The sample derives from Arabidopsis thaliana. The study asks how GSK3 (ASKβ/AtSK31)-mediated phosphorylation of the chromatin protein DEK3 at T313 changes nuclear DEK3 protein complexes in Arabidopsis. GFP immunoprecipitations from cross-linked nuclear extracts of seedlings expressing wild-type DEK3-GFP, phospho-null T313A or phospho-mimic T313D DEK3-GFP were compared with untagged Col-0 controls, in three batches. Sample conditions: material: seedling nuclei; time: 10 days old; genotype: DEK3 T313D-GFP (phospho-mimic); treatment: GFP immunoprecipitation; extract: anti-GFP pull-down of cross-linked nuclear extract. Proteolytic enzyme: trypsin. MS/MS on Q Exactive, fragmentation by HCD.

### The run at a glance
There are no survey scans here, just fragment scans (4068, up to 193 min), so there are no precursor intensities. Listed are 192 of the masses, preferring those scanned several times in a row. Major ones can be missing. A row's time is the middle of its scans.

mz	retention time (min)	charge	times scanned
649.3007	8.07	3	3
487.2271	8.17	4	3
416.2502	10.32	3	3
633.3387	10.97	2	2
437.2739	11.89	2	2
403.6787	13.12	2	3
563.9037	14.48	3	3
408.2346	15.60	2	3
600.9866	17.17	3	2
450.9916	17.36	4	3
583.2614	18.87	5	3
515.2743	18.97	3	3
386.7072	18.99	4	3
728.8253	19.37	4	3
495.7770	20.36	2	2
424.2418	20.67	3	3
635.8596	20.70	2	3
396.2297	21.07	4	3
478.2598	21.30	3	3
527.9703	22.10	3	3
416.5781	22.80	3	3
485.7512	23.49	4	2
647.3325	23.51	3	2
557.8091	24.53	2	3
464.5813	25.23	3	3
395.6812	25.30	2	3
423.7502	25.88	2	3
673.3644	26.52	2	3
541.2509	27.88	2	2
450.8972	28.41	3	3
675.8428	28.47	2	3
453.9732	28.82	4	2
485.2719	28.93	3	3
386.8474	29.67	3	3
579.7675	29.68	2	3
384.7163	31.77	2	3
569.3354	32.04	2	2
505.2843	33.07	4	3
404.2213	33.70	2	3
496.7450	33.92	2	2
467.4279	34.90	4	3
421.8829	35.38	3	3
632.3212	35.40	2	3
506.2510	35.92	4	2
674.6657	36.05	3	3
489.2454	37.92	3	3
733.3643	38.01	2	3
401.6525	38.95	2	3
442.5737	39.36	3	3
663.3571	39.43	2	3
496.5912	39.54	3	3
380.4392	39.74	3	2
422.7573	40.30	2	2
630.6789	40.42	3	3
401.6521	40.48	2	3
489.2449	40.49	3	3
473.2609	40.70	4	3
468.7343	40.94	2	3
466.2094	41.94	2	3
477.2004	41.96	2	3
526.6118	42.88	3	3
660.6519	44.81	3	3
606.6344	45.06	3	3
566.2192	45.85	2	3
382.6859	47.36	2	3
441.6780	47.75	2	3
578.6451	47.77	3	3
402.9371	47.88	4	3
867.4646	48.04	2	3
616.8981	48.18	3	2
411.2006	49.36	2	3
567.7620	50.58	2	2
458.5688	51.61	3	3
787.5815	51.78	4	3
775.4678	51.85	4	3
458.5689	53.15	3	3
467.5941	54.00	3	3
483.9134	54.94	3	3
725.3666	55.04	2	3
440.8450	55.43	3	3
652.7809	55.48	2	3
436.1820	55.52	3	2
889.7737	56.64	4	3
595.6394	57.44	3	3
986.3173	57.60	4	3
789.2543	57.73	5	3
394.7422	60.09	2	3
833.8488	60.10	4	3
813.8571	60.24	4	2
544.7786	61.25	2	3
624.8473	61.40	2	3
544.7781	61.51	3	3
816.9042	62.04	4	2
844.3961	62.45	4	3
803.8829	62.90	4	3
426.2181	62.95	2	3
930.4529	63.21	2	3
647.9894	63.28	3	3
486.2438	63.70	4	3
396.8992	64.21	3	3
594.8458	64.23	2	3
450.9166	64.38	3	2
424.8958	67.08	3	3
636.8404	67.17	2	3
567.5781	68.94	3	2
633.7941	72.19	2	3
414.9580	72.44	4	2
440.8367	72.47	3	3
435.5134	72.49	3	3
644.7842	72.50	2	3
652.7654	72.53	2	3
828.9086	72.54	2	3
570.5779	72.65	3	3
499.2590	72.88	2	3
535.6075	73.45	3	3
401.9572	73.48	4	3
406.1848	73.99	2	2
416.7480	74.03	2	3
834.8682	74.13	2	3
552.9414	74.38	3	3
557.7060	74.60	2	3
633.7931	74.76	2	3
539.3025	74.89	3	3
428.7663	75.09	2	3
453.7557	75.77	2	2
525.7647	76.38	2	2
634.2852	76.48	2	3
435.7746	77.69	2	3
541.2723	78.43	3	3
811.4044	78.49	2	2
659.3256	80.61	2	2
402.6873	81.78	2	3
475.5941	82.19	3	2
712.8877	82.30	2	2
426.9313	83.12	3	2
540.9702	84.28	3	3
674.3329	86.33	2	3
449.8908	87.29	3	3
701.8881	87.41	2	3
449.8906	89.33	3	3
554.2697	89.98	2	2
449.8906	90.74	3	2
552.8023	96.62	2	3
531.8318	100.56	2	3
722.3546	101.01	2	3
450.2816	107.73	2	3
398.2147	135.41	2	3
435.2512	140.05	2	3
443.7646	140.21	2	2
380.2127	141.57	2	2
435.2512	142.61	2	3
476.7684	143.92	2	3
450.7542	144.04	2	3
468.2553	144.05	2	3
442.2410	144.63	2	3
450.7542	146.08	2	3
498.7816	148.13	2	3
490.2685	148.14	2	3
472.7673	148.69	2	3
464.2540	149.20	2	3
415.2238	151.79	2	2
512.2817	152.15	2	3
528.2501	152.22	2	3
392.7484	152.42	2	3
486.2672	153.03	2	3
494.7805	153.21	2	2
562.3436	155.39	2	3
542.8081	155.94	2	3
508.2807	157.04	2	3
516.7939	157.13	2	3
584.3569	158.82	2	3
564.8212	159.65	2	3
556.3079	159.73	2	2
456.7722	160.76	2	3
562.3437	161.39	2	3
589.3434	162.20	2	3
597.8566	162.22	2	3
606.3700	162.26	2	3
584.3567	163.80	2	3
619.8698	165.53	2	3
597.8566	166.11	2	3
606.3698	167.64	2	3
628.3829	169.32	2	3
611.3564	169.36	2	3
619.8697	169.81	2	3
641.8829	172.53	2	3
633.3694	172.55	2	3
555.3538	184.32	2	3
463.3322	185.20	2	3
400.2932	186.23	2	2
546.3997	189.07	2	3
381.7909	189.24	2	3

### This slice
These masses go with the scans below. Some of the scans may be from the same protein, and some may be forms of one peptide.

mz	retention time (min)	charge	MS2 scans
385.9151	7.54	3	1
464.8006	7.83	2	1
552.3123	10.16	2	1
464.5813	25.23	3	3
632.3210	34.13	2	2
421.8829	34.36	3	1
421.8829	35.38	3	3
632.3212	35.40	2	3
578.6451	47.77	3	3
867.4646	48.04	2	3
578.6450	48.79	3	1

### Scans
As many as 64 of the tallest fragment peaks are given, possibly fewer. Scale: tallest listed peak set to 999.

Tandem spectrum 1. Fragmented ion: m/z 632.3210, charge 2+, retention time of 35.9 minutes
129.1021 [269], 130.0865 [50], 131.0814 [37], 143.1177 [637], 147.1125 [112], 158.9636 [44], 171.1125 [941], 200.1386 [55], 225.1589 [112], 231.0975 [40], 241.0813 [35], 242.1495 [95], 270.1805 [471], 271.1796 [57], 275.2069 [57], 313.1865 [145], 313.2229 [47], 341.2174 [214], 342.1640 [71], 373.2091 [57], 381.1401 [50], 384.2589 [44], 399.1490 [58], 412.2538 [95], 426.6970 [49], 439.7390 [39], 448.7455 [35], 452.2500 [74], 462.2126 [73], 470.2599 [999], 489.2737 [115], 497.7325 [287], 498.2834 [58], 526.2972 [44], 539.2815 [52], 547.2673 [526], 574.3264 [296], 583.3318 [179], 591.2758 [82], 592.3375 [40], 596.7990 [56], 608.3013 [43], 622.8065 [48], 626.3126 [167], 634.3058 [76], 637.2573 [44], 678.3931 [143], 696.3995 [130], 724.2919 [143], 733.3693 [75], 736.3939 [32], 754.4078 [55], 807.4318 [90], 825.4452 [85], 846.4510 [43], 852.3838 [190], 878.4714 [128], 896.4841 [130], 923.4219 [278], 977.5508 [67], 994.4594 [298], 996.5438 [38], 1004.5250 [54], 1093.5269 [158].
Sequence: AVVAAKSS[+79.9663]PPEK
Confidence in the match: 98%
Source protein: DEK domain-containing chromatin-associated protein 3 (DEK3, Q9SUA1)
Assignments:
470.2599,y4
171.1125,b2
143.1177,a2
547.2673,y10²⁺
270.1805,b3
994.4594,y9
497.7325,y9²⁺
923.4219,y8
129.1021,y1-H2O
341.2174,b4
852.3838,y7
583.3318,parent-H3PO4²⁺
626.3126,y6-H3PO4
1093.5269,y10
724.2919,y6
896.4841,y9-H3PO4
696.3995,b8-H3PO4
147.1125,y1
412.2538,b5
242.1495,int VAA
825.4452,y8-H3PO4
452.2500,y4-H2O
462.2126,y8²⁺
498.2834,y10-H3PO4²⁺
373.2091,y3
596.7990,y11²⁺
754.4078,y7-H3PO4
200.1386,int AK
539.2815,y5-H3PO4
130.0865,y1-NH3
426.6970,y7²⁺
313.2229,a4
384.2589,a5
637.2573,y5
448.7455,y9-H3PO4²⁺

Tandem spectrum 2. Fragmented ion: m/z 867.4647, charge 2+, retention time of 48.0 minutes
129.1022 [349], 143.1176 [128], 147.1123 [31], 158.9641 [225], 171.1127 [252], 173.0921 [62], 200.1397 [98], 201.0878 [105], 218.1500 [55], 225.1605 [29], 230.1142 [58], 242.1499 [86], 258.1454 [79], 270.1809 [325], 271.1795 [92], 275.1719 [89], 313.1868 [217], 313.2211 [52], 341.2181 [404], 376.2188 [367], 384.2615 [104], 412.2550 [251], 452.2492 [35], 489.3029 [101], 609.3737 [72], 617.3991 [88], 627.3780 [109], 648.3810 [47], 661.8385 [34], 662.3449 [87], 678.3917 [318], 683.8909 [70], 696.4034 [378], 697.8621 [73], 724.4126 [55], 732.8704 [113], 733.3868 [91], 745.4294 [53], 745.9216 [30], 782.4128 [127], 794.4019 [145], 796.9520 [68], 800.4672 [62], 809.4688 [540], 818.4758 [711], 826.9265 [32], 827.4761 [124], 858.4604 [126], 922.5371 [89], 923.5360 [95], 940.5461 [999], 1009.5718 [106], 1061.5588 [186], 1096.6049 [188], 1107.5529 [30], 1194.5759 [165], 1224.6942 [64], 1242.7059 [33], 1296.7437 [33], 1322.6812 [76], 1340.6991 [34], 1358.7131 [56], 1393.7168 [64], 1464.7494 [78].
Compared with scan 1, this peptide measures about 470.29 Da heavier. Shared peaks include that scan's b2, b3, b4, b5 and y1. Moved by the same mass, divided by the ion's charge: scan 1's y4 to 940.5461 (y8 here), y5 to 1107.5529 (y9 here), y6 to 1194.5759 (y10 here), y7 to 1322.6812 (y11 here), y7²⁺ to 661.8385 (y11²⁺ here).
Sequence: AVVAAKSS[+79.9663]PPEKITQK
Confidence in the match: 99%
Source protein: DEK domain-containing chromatin-associated protein 3 (DEK3, Q9SUA1)
Assignments:
940.5461,y8
818.4758,parent-H3PO4²⁺
341.2181,b4
696.4034,b8-H3PO4
376.2188,y3
129.1022,y1-H2O
270.1809,b3
171.1127,b2
412.2550,b5
1096.6049,y10-H3PO4
1194.5759,y10
794.4019,b15²⁺
143.1176,a2
782.4128,y14²⁺
858.4604,parent-H2O²⁺
732.8704,y13²⁺
627.3780,b7
1009.5718,y9-H3PO4
384.2615,a5
489.3029,y4
200.1397,int AK
923.5360,y8-H2O iso1
275.1719,y2
922.5371,y8-H2O
617.3991,y5
242.1499,int VAA
258.1454,y2-NH3
1464.7494,y13
1322.6812,y11
609.3737,b7-H2O
683.8909,y13-H3PO4²⁺
1393.7168,y12
1224.6942,y11-H3PO4
230.1142,int TQ
1358.7131,b13
745.4294,b15-H3PO4²⁺
313.2211,a4
452.2492,int PPEK
661.8385,y11²⁺
1340.6991,b13-H2O
147.1123,y1
1107.5529,y9

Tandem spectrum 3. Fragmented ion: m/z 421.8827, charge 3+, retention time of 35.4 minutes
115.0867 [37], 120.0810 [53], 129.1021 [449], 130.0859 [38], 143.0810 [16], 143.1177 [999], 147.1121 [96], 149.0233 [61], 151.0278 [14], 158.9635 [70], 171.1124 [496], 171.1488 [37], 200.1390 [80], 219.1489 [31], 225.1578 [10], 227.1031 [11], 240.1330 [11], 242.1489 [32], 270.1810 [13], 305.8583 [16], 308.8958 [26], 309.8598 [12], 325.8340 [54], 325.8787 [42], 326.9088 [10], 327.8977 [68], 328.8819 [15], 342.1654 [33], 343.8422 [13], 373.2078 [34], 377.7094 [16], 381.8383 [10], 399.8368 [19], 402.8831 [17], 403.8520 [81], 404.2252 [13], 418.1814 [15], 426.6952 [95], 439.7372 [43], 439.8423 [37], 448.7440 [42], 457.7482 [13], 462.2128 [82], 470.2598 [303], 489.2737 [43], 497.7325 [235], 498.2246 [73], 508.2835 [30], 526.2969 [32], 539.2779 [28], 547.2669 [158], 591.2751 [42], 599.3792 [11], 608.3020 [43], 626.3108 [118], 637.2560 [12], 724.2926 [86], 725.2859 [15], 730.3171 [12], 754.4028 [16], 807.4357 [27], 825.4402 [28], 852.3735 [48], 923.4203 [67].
Same neutral mass as scan 1, in a different charge state. Shared peaks include scan 1's y5, y6, y7, y7²⁺, y8, y8²⁺, y9²⁺ and y10²⁺.
Sequence: AVVAAKSS[+79.9663]PPEK
Confidence in the match: 95%
Source protein: DEK domain-containing chromatin-associated protein 3 (DEK3, Q9SUA1)
Assignments:
143.1177,a2
171.1124,b2
129.1021,y1-H2O
470.2598,y4
497.7325,y9²⁺
547.2669,y10²⁺
626.3108,y6-H3PO4
147.1121,y1
426.6952,y7²⁺
724.2926,y6
462.2128,y8²⁺
200.1390,int AK
923.4203,y8
852.3735,y7
448.7440,y9-H3PO4²⁺
130.0859,y1-NH3
115.0867,int AA-CO
373.2078,y3
242.1489,int VAA
825.4402,y8-H3PO4
539.2779,y5-H3PO4
377.7094,y7-H3PO4²⁺
143.0810,int AA
754.4028,y7-H3PO4
418.1814,y7-NH3²⁺
270.1810,b3
637.2560,y5
227.1031,int PE

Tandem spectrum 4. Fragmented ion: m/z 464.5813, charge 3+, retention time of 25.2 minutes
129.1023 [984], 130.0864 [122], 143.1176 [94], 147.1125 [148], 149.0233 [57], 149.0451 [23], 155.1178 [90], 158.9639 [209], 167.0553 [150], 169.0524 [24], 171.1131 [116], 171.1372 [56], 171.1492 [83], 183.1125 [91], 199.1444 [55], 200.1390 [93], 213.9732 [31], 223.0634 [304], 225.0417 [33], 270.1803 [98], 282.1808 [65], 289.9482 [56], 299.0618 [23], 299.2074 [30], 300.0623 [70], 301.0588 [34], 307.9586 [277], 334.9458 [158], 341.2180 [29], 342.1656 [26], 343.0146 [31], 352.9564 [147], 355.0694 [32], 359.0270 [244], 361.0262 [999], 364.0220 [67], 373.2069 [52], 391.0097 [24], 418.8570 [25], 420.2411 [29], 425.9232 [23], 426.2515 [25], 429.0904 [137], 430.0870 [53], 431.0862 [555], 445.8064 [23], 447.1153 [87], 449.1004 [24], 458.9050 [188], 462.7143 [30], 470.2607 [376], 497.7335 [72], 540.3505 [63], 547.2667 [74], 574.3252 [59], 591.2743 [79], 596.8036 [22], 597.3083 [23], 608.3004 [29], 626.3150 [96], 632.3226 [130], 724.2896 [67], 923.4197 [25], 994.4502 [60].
Relative to scan 1, the neutral mass is about 128.09 Da heavier. The peaks in common include that scan's y3, y4, y6, y8, y9, y9²⁺, y10²⁺ and y11²⁺. Moved by the same mass: scan 1's b2 to 299.2074 (b3 here), b5 to 540.3505 (b6 here).
Sequence: KAVVAAKSS[+79.9663]PPEK
Confidence in the match: 75%
Also possible: KAVVAAKS[+79.9663]SPPEK, 25%
The fragments leave the site open.
Source protein: DEK domain-containing chromatin-associated protein 3 (DEK3, Q9SUA1)
Assignments (top candidate):
129.1023,y1-H2O
470.2607,y4
458.9050,parent-NH3³⁺
147.1125,y1
632.3226,y12²⁺
130.0864,y1-NH3
270.1803,int AVV
626.3150,y6-H3PO4
200.1390,b2
183.1125,b2-NH3
547.2667,y10²⁺
497.7335,y9²⁺
724.2896,y6
282.1808,b3-NH3
540.3505,b6
994.4502,y9
574.3252,b12-H3PO4²⁺
373.2069,y3
299.2074,b3
341.2180,int AVVA
923.4197,y8
597.3083,y11²⁺ iso1
596.8036,y11²⁺

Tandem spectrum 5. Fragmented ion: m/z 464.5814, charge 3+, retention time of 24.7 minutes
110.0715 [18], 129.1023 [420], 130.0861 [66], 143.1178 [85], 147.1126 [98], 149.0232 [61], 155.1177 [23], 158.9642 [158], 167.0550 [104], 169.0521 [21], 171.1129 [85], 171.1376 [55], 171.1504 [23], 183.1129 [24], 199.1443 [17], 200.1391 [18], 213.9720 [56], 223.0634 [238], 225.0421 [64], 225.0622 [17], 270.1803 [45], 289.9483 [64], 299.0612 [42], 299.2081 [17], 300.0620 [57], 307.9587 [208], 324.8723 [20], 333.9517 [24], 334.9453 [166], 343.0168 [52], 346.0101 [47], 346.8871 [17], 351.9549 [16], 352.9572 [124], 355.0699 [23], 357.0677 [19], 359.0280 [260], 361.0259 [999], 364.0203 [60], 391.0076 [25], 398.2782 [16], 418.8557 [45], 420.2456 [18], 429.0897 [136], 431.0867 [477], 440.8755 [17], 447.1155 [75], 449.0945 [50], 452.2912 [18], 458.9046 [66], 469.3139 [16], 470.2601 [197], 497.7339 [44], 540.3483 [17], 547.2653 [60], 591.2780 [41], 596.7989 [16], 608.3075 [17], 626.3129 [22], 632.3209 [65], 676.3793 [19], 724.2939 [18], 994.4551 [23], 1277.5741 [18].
Relative to scan 1, this peptide measures about 128.09 Da heavier. Recurring here: that scan's y1, y4, y6, y9, y9²⁺, y10²⁺ and y11²⁺. Shifted by that mass: scan 1's b2 to 299.2081 (b3 here), b3 to 398.2782 (b4 here), b4 to 469.3139 (b5 here), b5 to 540.3483 (b6 here).
Sequence: KAVVAAKSS[+79.9663]PPEK
Confidence in the match: 70%
Also possible: KAVVAAKS[+79.9663]SPPEK, 20%
The fragments leave the site open.
Source protein: DEK domain-containing chromatin-associated protein 3 (DEK3, Q9SUA1)
Assignments (top candidate):
129.1023,y1-H2O
470.2601,y4
147.1126,y1
130.0861,y1-NH3
458.9046,parent-NH3³⁺
632.3209,y12²⁺
547.2653,y10²⁺
497.7339,y9²⁺
183.1129,b2-NH3
994.4551,y9
626.3129,y6-H3PO4
452.2912,b5-NH3
724.2939,y6
200.1391,b2
299.2081,b3
540.3483,b6
469.3139,b5
596.7989,y11²⁺
398.2782,b4

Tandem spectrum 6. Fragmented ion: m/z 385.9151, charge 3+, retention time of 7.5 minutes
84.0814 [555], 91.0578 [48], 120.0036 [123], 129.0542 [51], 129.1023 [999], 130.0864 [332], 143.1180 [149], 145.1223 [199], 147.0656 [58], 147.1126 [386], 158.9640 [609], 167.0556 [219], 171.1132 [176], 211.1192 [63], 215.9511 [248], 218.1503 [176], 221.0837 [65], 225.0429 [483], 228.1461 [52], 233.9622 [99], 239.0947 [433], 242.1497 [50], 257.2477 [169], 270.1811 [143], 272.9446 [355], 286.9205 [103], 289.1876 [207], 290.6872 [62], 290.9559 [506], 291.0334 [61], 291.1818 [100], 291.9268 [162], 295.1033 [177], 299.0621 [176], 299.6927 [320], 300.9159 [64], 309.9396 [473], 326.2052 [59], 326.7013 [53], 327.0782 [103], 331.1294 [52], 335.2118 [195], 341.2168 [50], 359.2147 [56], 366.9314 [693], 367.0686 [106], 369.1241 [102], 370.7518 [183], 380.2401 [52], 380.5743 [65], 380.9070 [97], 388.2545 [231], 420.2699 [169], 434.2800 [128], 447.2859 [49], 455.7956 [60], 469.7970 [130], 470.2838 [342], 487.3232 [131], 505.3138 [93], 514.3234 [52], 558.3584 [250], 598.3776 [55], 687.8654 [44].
Sequence: ARNKKAVVAAK
Confidence in the match: 99%
Source protein: DEK domain-containing chromatin-associated protein 3 (DEK3, Q9SUA1)
Assignments:
129.1023,y1-H2O
84.0814,immonium K-NH3
147.1126,y1
470.2838,b4
130.0864,y1-NH3
299.6927,b5²⁺
558.3584,y6
388.2545,y4
289.1876,y3
335.2118,b6²⁺
218.1503,y2
270.1811,int AVV
487.3232,y5
469.7970,b9²⁺
434.2800,b8²⁺
291.1818,b5-NH3²⁺
505.3138,b10²⁺
380.5743,parent-NH3³⁺ iso1
211.1192,b2-NH3
290.6872,b5-H2O²⁺
326.2052,b6-H2O²⁺
598.3776,b5
326.7013,b6-NH3²⁺
380.2401,parent-NH3³⁺
228.1461,b2
242.1497,int VAA
341.2168,int AVVA

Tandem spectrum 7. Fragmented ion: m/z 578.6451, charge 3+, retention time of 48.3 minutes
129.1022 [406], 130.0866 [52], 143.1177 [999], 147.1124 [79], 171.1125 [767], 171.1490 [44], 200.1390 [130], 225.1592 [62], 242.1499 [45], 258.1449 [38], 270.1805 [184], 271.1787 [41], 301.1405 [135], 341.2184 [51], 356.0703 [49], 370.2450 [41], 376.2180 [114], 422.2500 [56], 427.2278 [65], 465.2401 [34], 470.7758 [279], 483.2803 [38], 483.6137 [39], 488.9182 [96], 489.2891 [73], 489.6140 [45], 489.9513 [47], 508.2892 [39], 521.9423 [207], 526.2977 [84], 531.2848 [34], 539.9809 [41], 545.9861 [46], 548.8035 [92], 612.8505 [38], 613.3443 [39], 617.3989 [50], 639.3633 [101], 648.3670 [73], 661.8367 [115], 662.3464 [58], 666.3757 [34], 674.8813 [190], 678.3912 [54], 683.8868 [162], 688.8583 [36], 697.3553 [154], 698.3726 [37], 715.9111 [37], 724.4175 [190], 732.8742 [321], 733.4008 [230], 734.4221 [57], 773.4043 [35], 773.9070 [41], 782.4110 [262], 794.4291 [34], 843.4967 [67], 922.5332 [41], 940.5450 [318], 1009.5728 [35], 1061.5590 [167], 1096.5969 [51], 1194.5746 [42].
The same neutral mass as scan 2, in a different charge state and at about the same time. The peaks in common include scan 2's y1, y3, y5, y8, y10, y11²⁺, y13²⁺ and y14²⁺.
Sequence: AVVAAKSS[+79.9663]PPEKITQK
Confidence in the match: 90%
Also possible: AVVAAKS[+79.9663]SPPEKITQK, 10%
The fragments leave the site open.
Source protein: DEK domain-containing chromatin-associated protein 3 (DEK3, Q9SUA1)
Assignments (top candidate):
143.1177,a2
171.1125,b2
129.1022,y1-H2O
732.8742,y13²⁺
940.5450,y8
470.7758,y8²⁺
782.4110,y14²⁺
521.9423,y14³⁺
270.1805,b3
683.8868,y13-H3PO4²⁺
697.3553,y12²⁺
200.1390,int AK
661.8367,y11²⁺
376.2180,y3
488.9182,y13³⁺
548.8035,y10-H3PO4²⁺
147.1124,y1
648.3670,y12-H3PO4²⁺
843.4967,y7
422.2500,y7²⁺
130.0866,y1-NH3
1096.5969,y10-H3PO4
341.2184,b4
617.3989,y5
545.9861,parent-H3PO4³⁺
242.1499,int VAA
1194.5746,y10
773.9070,y14-H2O²⁺ iso1
370.2450,int VAAK
922.5332,y8-H2O
258.1449,y2-NH3
612.8505,y11-H3PO4²⁺
1009.5728,y9-H3PO4
773.4043,y14-H2O²⁺

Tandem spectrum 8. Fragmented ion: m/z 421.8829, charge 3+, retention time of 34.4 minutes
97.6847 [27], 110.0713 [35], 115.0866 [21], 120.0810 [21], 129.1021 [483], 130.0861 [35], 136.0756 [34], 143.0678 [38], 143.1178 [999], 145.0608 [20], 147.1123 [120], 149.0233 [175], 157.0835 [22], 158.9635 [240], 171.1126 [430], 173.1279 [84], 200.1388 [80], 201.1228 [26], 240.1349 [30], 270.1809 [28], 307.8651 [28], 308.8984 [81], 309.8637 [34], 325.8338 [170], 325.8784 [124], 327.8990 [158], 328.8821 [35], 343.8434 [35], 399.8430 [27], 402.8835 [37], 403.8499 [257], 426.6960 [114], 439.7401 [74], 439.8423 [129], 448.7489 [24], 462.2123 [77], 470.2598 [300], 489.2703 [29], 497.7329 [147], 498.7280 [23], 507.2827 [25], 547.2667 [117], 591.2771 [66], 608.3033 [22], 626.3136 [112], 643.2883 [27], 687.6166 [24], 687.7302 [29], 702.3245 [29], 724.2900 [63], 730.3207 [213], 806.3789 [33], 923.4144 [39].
The same neutral mass as scan 1, in a different charge state, but 2 min earlier. The peaks in common include scan 1's y1, y4, y6, y7²⁺, y8, y8²⁺, y9²⁺ and y10²⁺.
Sequence: AVVAAKSS[+79.9663]PPEK
Confidence in the match: 80%
Also possible: AVVAAKS[+79.9663]SPPEK, 15%
The fragments leave the site open.
Source protein: DEK domain-containing chromatin-associated protein 3 (DEK3, Q9SUA1)
Assignments (top candidate):
143.1178,a2
129.1021,y1-H2O
171.1126,b2
470.2598,y4
497.7329,y9²⁺
147.1123,y1
547.2667,y10²⁺
426.6960,y7²⁺
626.3136,y6-H3PO4
200.1388,int AK
462.2123,y8²⁺
724.2900,y6
923.4144,y8
130.0861,y1-NH3
270.1809,b3
448.7489,y9-H3PO4²⁺

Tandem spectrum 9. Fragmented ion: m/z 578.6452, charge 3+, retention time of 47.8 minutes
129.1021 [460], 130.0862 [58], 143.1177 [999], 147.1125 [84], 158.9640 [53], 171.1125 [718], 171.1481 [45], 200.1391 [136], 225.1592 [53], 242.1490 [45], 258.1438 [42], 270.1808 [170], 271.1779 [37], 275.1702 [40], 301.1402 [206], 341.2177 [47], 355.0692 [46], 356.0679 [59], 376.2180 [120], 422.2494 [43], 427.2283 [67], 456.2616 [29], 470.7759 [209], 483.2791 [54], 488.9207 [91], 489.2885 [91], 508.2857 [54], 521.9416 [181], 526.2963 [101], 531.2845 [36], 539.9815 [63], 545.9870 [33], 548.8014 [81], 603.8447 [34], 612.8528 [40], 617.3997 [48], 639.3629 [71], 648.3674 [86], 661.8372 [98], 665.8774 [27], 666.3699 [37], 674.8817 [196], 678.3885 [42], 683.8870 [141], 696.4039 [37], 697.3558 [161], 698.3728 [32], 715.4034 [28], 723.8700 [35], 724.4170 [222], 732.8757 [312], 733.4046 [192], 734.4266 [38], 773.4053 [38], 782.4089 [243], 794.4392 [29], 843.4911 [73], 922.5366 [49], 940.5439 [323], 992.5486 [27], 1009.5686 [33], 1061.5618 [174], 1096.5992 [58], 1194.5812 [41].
The same precursor as scan 7. The peaks in common include scan 7's y8²⁺, y10, y11²⁺, y12²⁺, y13²⁺, y13³⁺, y14²⁺ and y14³⁺.
Sequence: AVVAAKSS[+79.9663]PPEKITQK
Confidence in the match: 85%
Also possible: AVVAAKS[+79.9663]SPPEKITQK, 15%
The fragments leave the site open.
Source protein: DEK domain-containing chromatin-associated protein 3 (DEK3, Q9SUA1)
Assignments (top candidate):
143.1177,a2
171.1125,b2
129.1021,y1-H2O
940.5439,y8
732.8757,y13²⁺
782.4089,y14²⁺
470.7759,y8²⁺
521.9416,y14³⁺
270.1808,b3
697.3558,y12²⁺
683.8870,y13-H3PO4²⁺
200.1391,int AK
376.2180,y3
661.8372,y11²⁺
488.9207,y13³⁺
648.3674,y12-H3PO4²⁺
147.1125,y1
548.8014,y10-H3PO4²⁺
843.4911,y7
130.0862,y1-NH3
1096.5992,y10-H3PO4
922.5366,y8-H2O
617.3997,y5
341.2177,b4
242.1490,int VAA
422.2494,y7²⁺
258.1438,y2-NH3
1194.5812,y10
612.8528,y11-H3PO4²⁺
275.1702,y2
773.4053,y14-H2O²⁺
271.1779,int AAK
696.4039,b8-H3PO4
723.8700,y13-H2O²⁺
1009.5686,y9-H3PO4
545.9870,parent-H3PO4³⁺

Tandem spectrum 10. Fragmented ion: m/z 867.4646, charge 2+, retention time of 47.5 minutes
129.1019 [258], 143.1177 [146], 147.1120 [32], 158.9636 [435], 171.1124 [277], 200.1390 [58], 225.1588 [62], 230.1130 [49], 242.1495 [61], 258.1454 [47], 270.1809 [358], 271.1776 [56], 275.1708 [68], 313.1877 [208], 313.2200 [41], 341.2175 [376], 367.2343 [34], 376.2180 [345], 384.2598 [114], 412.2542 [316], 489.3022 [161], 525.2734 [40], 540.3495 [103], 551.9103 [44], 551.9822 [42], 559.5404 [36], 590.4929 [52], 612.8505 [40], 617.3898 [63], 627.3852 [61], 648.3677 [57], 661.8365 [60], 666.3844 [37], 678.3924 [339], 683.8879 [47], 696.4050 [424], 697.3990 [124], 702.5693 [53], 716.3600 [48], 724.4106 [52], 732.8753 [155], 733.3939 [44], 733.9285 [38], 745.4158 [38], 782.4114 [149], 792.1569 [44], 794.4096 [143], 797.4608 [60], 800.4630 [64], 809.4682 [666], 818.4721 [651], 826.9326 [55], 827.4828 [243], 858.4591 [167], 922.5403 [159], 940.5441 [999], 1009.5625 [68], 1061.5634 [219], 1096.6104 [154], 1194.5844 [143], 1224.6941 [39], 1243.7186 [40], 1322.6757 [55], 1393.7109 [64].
The same precursor as scan 2. The peaks in common include scan 2's y4, y8, y10, y11, y11²⁺, y12, y13²⁺ and y14²⁺.
Sequence: AVVAAKSS[+79.9663]PPEKITQK
Confidence in the match: 98%
Source protein: DEK domain-containing chromatin-associated protein 3 (DEK3, Q9SUA1)
Assignments:
940.5441,y8
818.4721,parent-H3PO4²⁺
696.4050,b8-H3PO4
341.2175,b4
270.1809,b3
376.2180,y3
412.2542,b5
171.1124,b2
129.1019,y1-H2O
858.4591,parent-H2O²⁺
489.3022,y4
922.5403,y8-H2O
732.8753,y13²⁺
782.4114,y14²⁺
143.1177,a2
794.4096,b15²⁺
1194.5844,y10
384.2598,a5
540.3495,b6
275.1708,y2
1009.5625,y9-H3PO4
1393.7109,y12
242.1495,int VAA
627.3852,b7
661.8365,y11²⁺
200.1390,int AK
648.3677,y12-H3PO4²⁺
271.1776,int AAK
1322.6757,y11
230.1130,int TQ
258.1454,y2-NH3
683.8879,y13-H3PO4²⁺
313.2200,a4
612.8505,y11-H3PO4²⁺
1224.6941,y11-H3PO4
745.4158,b15-H3PO4²⁺
666.3844,int PPEKIT
147.1120,y1

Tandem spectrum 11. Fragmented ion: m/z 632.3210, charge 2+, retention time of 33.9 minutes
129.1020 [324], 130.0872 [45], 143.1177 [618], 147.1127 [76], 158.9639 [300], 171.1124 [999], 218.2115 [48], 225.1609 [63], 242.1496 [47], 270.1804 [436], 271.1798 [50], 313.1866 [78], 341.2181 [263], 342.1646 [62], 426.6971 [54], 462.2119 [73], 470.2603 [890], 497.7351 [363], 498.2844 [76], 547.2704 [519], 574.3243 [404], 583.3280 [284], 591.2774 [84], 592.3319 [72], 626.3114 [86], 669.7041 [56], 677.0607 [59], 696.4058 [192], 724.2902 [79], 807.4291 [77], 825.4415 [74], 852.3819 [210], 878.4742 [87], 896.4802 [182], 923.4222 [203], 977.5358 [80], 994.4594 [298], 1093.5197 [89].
The same precursor as scan 1, but 2 min earlier. The peaks in common include scan 1's y7, y7²⁺, y8, y8²⁺, y9, y9²⁺, y10 and y10²⁺.
Sequence: AVVAAKSS[+79.9663]PPEK
Confidence in the match: 75%
Also possible: AVVAAKS[+79.9663]SPPEK, 20%
The fragments leave the site open.
Source protein: DEK domain-containing chromatin-associated protein 3 (DEK3, Q9SUA1)
Assignments (top candidate):
171.1124,b2
470.2603,y4
143.1177,a2
547.2704,y10²⁺
270.1804,b3
497.7351,y9²⁺
129.1020,y1-H2O
994.4594,y9
583.3280,parent-H3PO4²⁺
341.2181,b4
852.3819,y7
923.4222,y8
696.4058,b8-H3PO4
896.4802,y9-H3PO4
1093.5197,y10
626.3114,y6-H3PO4
724.2902,y6
147.1127,y1
498.2844,y10-H3PO4²⁺
825.4415,y8-H3PO4
462.2119,y8²⁺
426.6971,y7²⁺
242.1496,int VAA
130.0872,y1-NH3

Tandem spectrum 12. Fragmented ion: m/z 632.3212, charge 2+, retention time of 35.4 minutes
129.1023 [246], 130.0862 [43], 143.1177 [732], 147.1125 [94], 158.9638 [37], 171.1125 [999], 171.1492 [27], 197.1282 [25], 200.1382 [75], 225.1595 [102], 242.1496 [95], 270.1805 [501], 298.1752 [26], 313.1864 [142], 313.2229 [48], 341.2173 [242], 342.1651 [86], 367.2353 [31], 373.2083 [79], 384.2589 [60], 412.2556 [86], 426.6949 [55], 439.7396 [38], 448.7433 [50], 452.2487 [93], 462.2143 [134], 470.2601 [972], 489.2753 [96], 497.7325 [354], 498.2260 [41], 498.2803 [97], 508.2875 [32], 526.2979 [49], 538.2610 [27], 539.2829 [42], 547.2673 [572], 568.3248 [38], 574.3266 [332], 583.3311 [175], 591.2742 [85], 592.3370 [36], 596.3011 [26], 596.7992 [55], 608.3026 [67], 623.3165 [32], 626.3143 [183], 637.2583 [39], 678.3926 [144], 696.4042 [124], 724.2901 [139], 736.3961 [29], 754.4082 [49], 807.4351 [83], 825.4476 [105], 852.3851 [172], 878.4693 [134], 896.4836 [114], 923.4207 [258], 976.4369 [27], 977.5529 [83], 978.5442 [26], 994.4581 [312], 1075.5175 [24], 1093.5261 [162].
Same precursor as scan 1. Shared peaks include that scan's y7²⁺, y8, y8²⁺, y9, y9²⁺, y10, y10²⁺ and y11²⁺.
Sequence: AVVAAKSS[+79.9663]PPEK
Confidence in the match: 98%
Source protein: DEK domain-containing chromatin-associated protein 3 (DEK3, Q9SUA1)
Assignments:
171.1125,b2
470.2601,y4
143.1177,a2
547.2673,y10²⁺
270.1805,b3
497.7325,y9²⁺
994.4581,y9
923.4207,y8
129.1023,y1-H2O
341.2173,b4
626.3143,y6-H3PO4
583.3311,parent-H3PO4²⁺
852.3851,y7
1093.5261,y10
724.2901,y6
462.2143,y8²⁺
696.4042,b8-H3PO4
896.4836,y9-H3PO4
825.4476,y8-H3PO4
498.2803,y10-H3PO4²⁺
242.1496,int VAA
147.1125,y1
452.2487,y4-H2O
412.2556,b5
373.2083,y3
200.1382,int AK
384.2589,a5
426.6949,y7²⁺
596.7992,y11²⁺
448.7433,y9-H3PO4²⁺
754.4082,y7-H3PO4
313.2229,a4
130.0862,y1-NH3
539.2829,y5-H3PO4
637.2583,y5
623.3165,parent-H2O²⁺
538.2610,y10-H2O²⁺
1075.5175,y10-H2O

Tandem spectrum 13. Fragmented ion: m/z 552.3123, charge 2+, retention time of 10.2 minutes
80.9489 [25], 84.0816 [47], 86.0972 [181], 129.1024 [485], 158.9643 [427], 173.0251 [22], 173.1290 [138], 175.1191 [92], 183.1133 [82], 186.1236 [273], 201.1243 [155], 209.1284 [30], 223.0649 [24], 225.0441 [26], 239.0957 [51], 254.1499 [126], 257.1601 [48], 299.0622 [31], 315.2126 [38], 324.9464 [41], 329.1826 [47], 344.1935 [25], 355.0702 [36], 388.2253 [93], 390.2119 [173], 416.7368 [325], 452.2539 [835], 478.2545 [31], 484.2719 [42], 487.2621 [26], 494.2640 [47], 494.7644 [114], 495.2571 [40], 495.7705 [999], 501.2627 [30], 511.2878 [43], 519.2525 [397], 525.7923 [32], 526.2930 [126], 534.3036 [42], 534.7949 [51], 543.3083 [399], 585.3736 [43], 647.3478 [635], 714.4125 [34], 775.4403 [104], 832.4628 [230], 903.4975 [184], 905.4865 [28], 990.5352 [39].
Sequence: LSAGKKESAGR
Confidence in the match: 99%
Source protein: DEK domain-containing chromatin-associated protein 3 (DEK3, Q9SUA1)
Assignments:
495.7705,y10²⁺
452.2539,y9²⁺
647.3478,y6
543.3083,parent-H2O²⁺
519.2525,y5
416.7368,y8²⁺
186.1236,int GK
832.4628,y8
903.4975,y9
86.0972,immonium L/I
390.2119,y4
201.1243,b2
173.1290,a2
254.1499,b3-H2O
775.4403,y7
388.2253,y7²⁺
175.1191,y1
183.1133,b2-H2O
257.1601,int AGK
84.0816,immonium K-NH3
329.1826,b4
585.3736,b6
990.5352,y10
714.4125,b7
487.2621,y10-NH3²⁺
344.1935,int SAGK

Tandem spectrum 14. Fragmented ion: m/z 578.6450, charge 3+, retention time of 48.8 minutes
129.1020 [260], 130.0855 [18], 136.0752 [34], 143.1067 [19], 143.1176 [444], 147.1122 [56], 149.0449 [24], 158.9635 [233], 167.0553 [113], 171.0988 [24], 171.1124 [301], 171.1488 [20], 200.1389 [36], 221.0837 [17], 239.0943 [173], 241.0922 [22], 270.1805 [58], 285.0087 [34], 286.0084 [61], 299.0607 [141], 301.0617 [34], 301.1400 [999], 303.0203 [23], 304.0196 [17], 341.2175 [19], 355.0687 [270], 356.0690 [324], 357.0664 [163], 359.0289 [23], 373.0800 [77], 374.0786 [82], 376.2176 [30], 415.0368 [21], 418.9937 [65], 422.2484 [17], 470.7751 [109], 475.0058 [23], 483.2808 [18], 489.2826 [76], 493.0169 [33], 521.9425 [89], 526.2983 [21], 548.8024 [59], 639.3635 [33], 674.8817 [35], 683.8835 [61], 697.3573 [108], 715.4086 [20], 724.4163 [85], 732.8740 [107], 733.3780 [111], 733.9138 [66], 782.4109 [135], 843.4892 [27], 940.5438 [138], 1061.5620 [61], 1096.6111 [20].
The same precursor as scan 7. Shared peaks include that scan's y7, y7²⁺, y8, y8²⁺, y12²⁺, y13²⁺, y14²⁺ and y14³⁺.
Sequence: AVVAAKSS[+79.9663]PPEKITQK
Confidence in the match: 80%
Also possible: AVVAAKS[+79.9663]SPPEKITQK, 15%
The fragments leave the site open.
Source protein: DEK domain-containing chromatin-associated protein 3 (DEK3, Q9SUA1)
Assignments (top candidate):
143.1176,a2
171.1124,b2
129.1020,y1-H2O
940.5438,y8
782.4109,y14²⁺
733.3780,y13²⁺ iso1
470.7751,y8²⁺
697.3573,y12²⁺
732.8740,y13²⁺
521.9425,y14³⁺
683.8835,y13-H3PO4²⁺
548.8024,y10-H3PO4²⁺
270.1805,b3
147.1122,y1
376.2176,y3
843.4892,y7
341.2175,b4
130.0855,y1-NH3
422.2484,y7²⁺

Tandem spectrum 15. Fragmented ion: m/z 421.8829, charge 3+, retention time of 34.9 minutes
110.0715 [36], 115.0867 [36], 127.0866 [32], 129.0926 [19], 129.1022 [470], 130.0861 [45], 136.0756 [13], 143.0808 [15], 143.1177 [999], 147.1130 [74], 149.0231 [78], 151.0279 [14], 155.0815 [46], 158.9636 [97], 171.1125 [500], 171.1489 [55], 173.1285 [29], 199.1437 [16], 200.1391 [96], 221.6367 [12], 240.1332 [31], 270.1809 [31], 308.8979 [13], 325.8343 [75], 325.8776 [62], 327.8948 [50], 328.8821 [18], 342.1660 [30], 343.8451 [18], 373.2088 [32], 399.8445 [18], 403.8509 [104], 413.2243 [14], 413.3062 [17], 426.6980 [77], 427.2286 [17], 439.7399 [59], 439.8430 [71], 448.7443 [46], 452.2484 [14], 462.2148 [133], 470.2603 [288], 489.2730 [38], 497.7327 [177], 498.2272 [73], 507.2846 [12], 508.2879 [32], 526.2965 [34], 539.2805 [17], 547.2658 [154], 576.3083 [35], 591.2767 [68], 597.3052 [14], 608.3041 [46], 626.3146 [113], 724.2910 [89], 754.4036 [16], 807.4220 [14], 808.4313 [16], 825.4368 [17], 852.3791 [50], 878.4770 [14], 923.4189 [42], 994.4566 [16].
The same neutral mass as scan 1, in a different charge state. Shared peaks include scan 1's y6, y7, y7²⁺, y8, y8²⁺, y9, y9²⁺ and y10²⁺.
Sequence: AVVAAKSS[+79.9663]PPEK
Confidence in the match: 85%
Also possible: AVVAAKS[+79.9663]SPPEK, 10%
The fragments leave the site open.
Source protein: DEK domain-containing chromatin-associated protein 3 (DEK3, Q9SUA1)
Assignments (top candidate):
143.1177,a2
171.1125,b2
129.1022,y1-H2O
470.2603,y4
497.7327,y9²⁺
547.2658,y10²⁺
462.2148,y8²⁺
626.3146,y6-H3PO4
200.1391,int AK
724.2910,y6
426.6980,y7²⁺
147.1130,y1
171.1489,int VV-CO
852.3791,y7
448.7443,y9-H3PO4²⁺
130.0861,y1-NH3
923.4189,y8
115.0867,int AA-CO
373.2088,y3
270.1809,b3
539.2805,y5-H3PO4
825.4368,y8-H3PO4
754.4036,y7-H3PO4
994.4566,y9
199.1437,int VV
143.0808,int AA
413.2243,y8-H3PO4²⁺
452.2484,y4-H2O

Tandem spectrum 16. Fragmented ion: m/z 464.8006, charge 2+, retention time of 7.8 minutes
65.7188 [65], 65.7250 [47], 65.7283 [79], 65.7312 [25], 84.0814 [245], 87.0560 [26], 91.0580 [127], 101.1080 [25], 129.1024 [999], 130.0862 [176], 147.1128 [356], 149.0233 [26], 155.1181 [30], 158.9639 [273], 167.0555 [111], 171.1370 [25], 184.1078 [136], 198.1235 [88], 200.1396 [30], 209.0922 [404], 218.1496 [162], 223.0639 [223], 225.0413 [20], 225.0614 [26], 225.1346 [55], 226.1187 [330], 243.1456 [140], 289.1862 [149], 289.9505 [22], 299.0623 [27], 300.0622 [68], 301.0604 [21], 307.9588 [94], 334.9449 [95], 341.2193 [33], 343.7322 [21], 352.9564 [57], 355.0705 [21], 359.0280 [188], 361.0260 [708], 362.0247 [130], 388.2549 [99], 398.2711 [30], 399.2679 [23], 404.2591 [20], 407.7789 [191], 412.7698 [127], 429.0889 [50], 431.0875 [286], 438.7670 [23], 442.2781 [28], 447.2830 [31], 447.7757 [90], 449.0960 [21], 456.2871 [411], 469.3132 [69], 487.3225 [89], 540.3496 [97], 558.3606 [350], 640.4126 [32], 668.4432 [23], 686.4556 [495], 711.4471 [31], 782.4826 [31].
Relative to scan 6, this peptide measures about 227.14 Da lighter. The peaks in common include that scan's y1, y2, y3, y4, y5 and y6. Shifted by that mass: scan 6's b4 to 243.1456 (b2 here).
Sequence: NKKAVVAAK
Confidence in the match: 99%
Source protein: DEK domain-containing chromatin-associated protein 3 (DEK3, Q9SUA1)
Assignments:
129.1024,y1-H2O
686.4556,y7
456.2871,parent-NH3²⁺
147.1128,y1
558.3606,y6
226.1187,b2-NH3
84.0814,immonium K-NH3
407.7789,y8²⁺
130.0862,y1-NH3
218.1496,y2
289.1862,y3
243.1456,b2
388.2549,y4
487.3225,y5
225.1346,b2-H2O
341.2193,int AVVA
640.4126,b6
711.4471,b7
782.4826,b8
200.1396,y2-H2O
442.2781,b4
87.0560,a1
101.1080,immonium K
399.2679,y8-NH3²⁺
343.7322,y7²⁺

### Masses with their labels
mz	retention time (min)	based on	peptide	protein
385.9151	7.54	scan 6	ARNKKAVVAAK	DEK3
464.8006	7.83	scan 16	NKKAVVAAK	DEK3
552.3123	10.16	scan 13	LSAGKKESAGR	DEK3
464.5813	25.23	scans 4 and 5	KAVVAAKSS[+79.9663]PPEK (site uncertain)	DEK3
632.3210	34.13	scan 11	AVVAAKSS[+79.9663]PPEK (site uncertain)	DEK3
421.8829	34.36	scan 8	AVVAAKSS[+79.9663]PPEK (site uncertain)	DEK3
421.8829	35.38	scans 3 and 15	AVVAAKSS[+79.9663]PPEK	DEK3
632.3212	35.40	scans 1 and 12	AVVAAKSS[+79.9663]PPEK	DEK3
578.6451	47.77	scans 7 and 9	AVVAAKSS[+79.9663]PPEKITQK (site uncertain)	DEK3
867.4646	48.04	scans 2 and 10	AVVAAKSS[+79.9663]PPEKITQK	DEK3
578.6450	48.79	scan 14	AVVAAKSS[+79.9663]PPEKITQK (site uncertain)	DEK3

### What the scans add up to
- Scans 1, 2, 3, 4, 5, 6, 7, 8, 9, 10, 11, 12, 13, 14, 15 and 16: 6 peptides of DEK domain-containing chromatin-associated protein 3 (DEK3, Q9SUA1). These scans cover residues 590-621 of its 763 residues.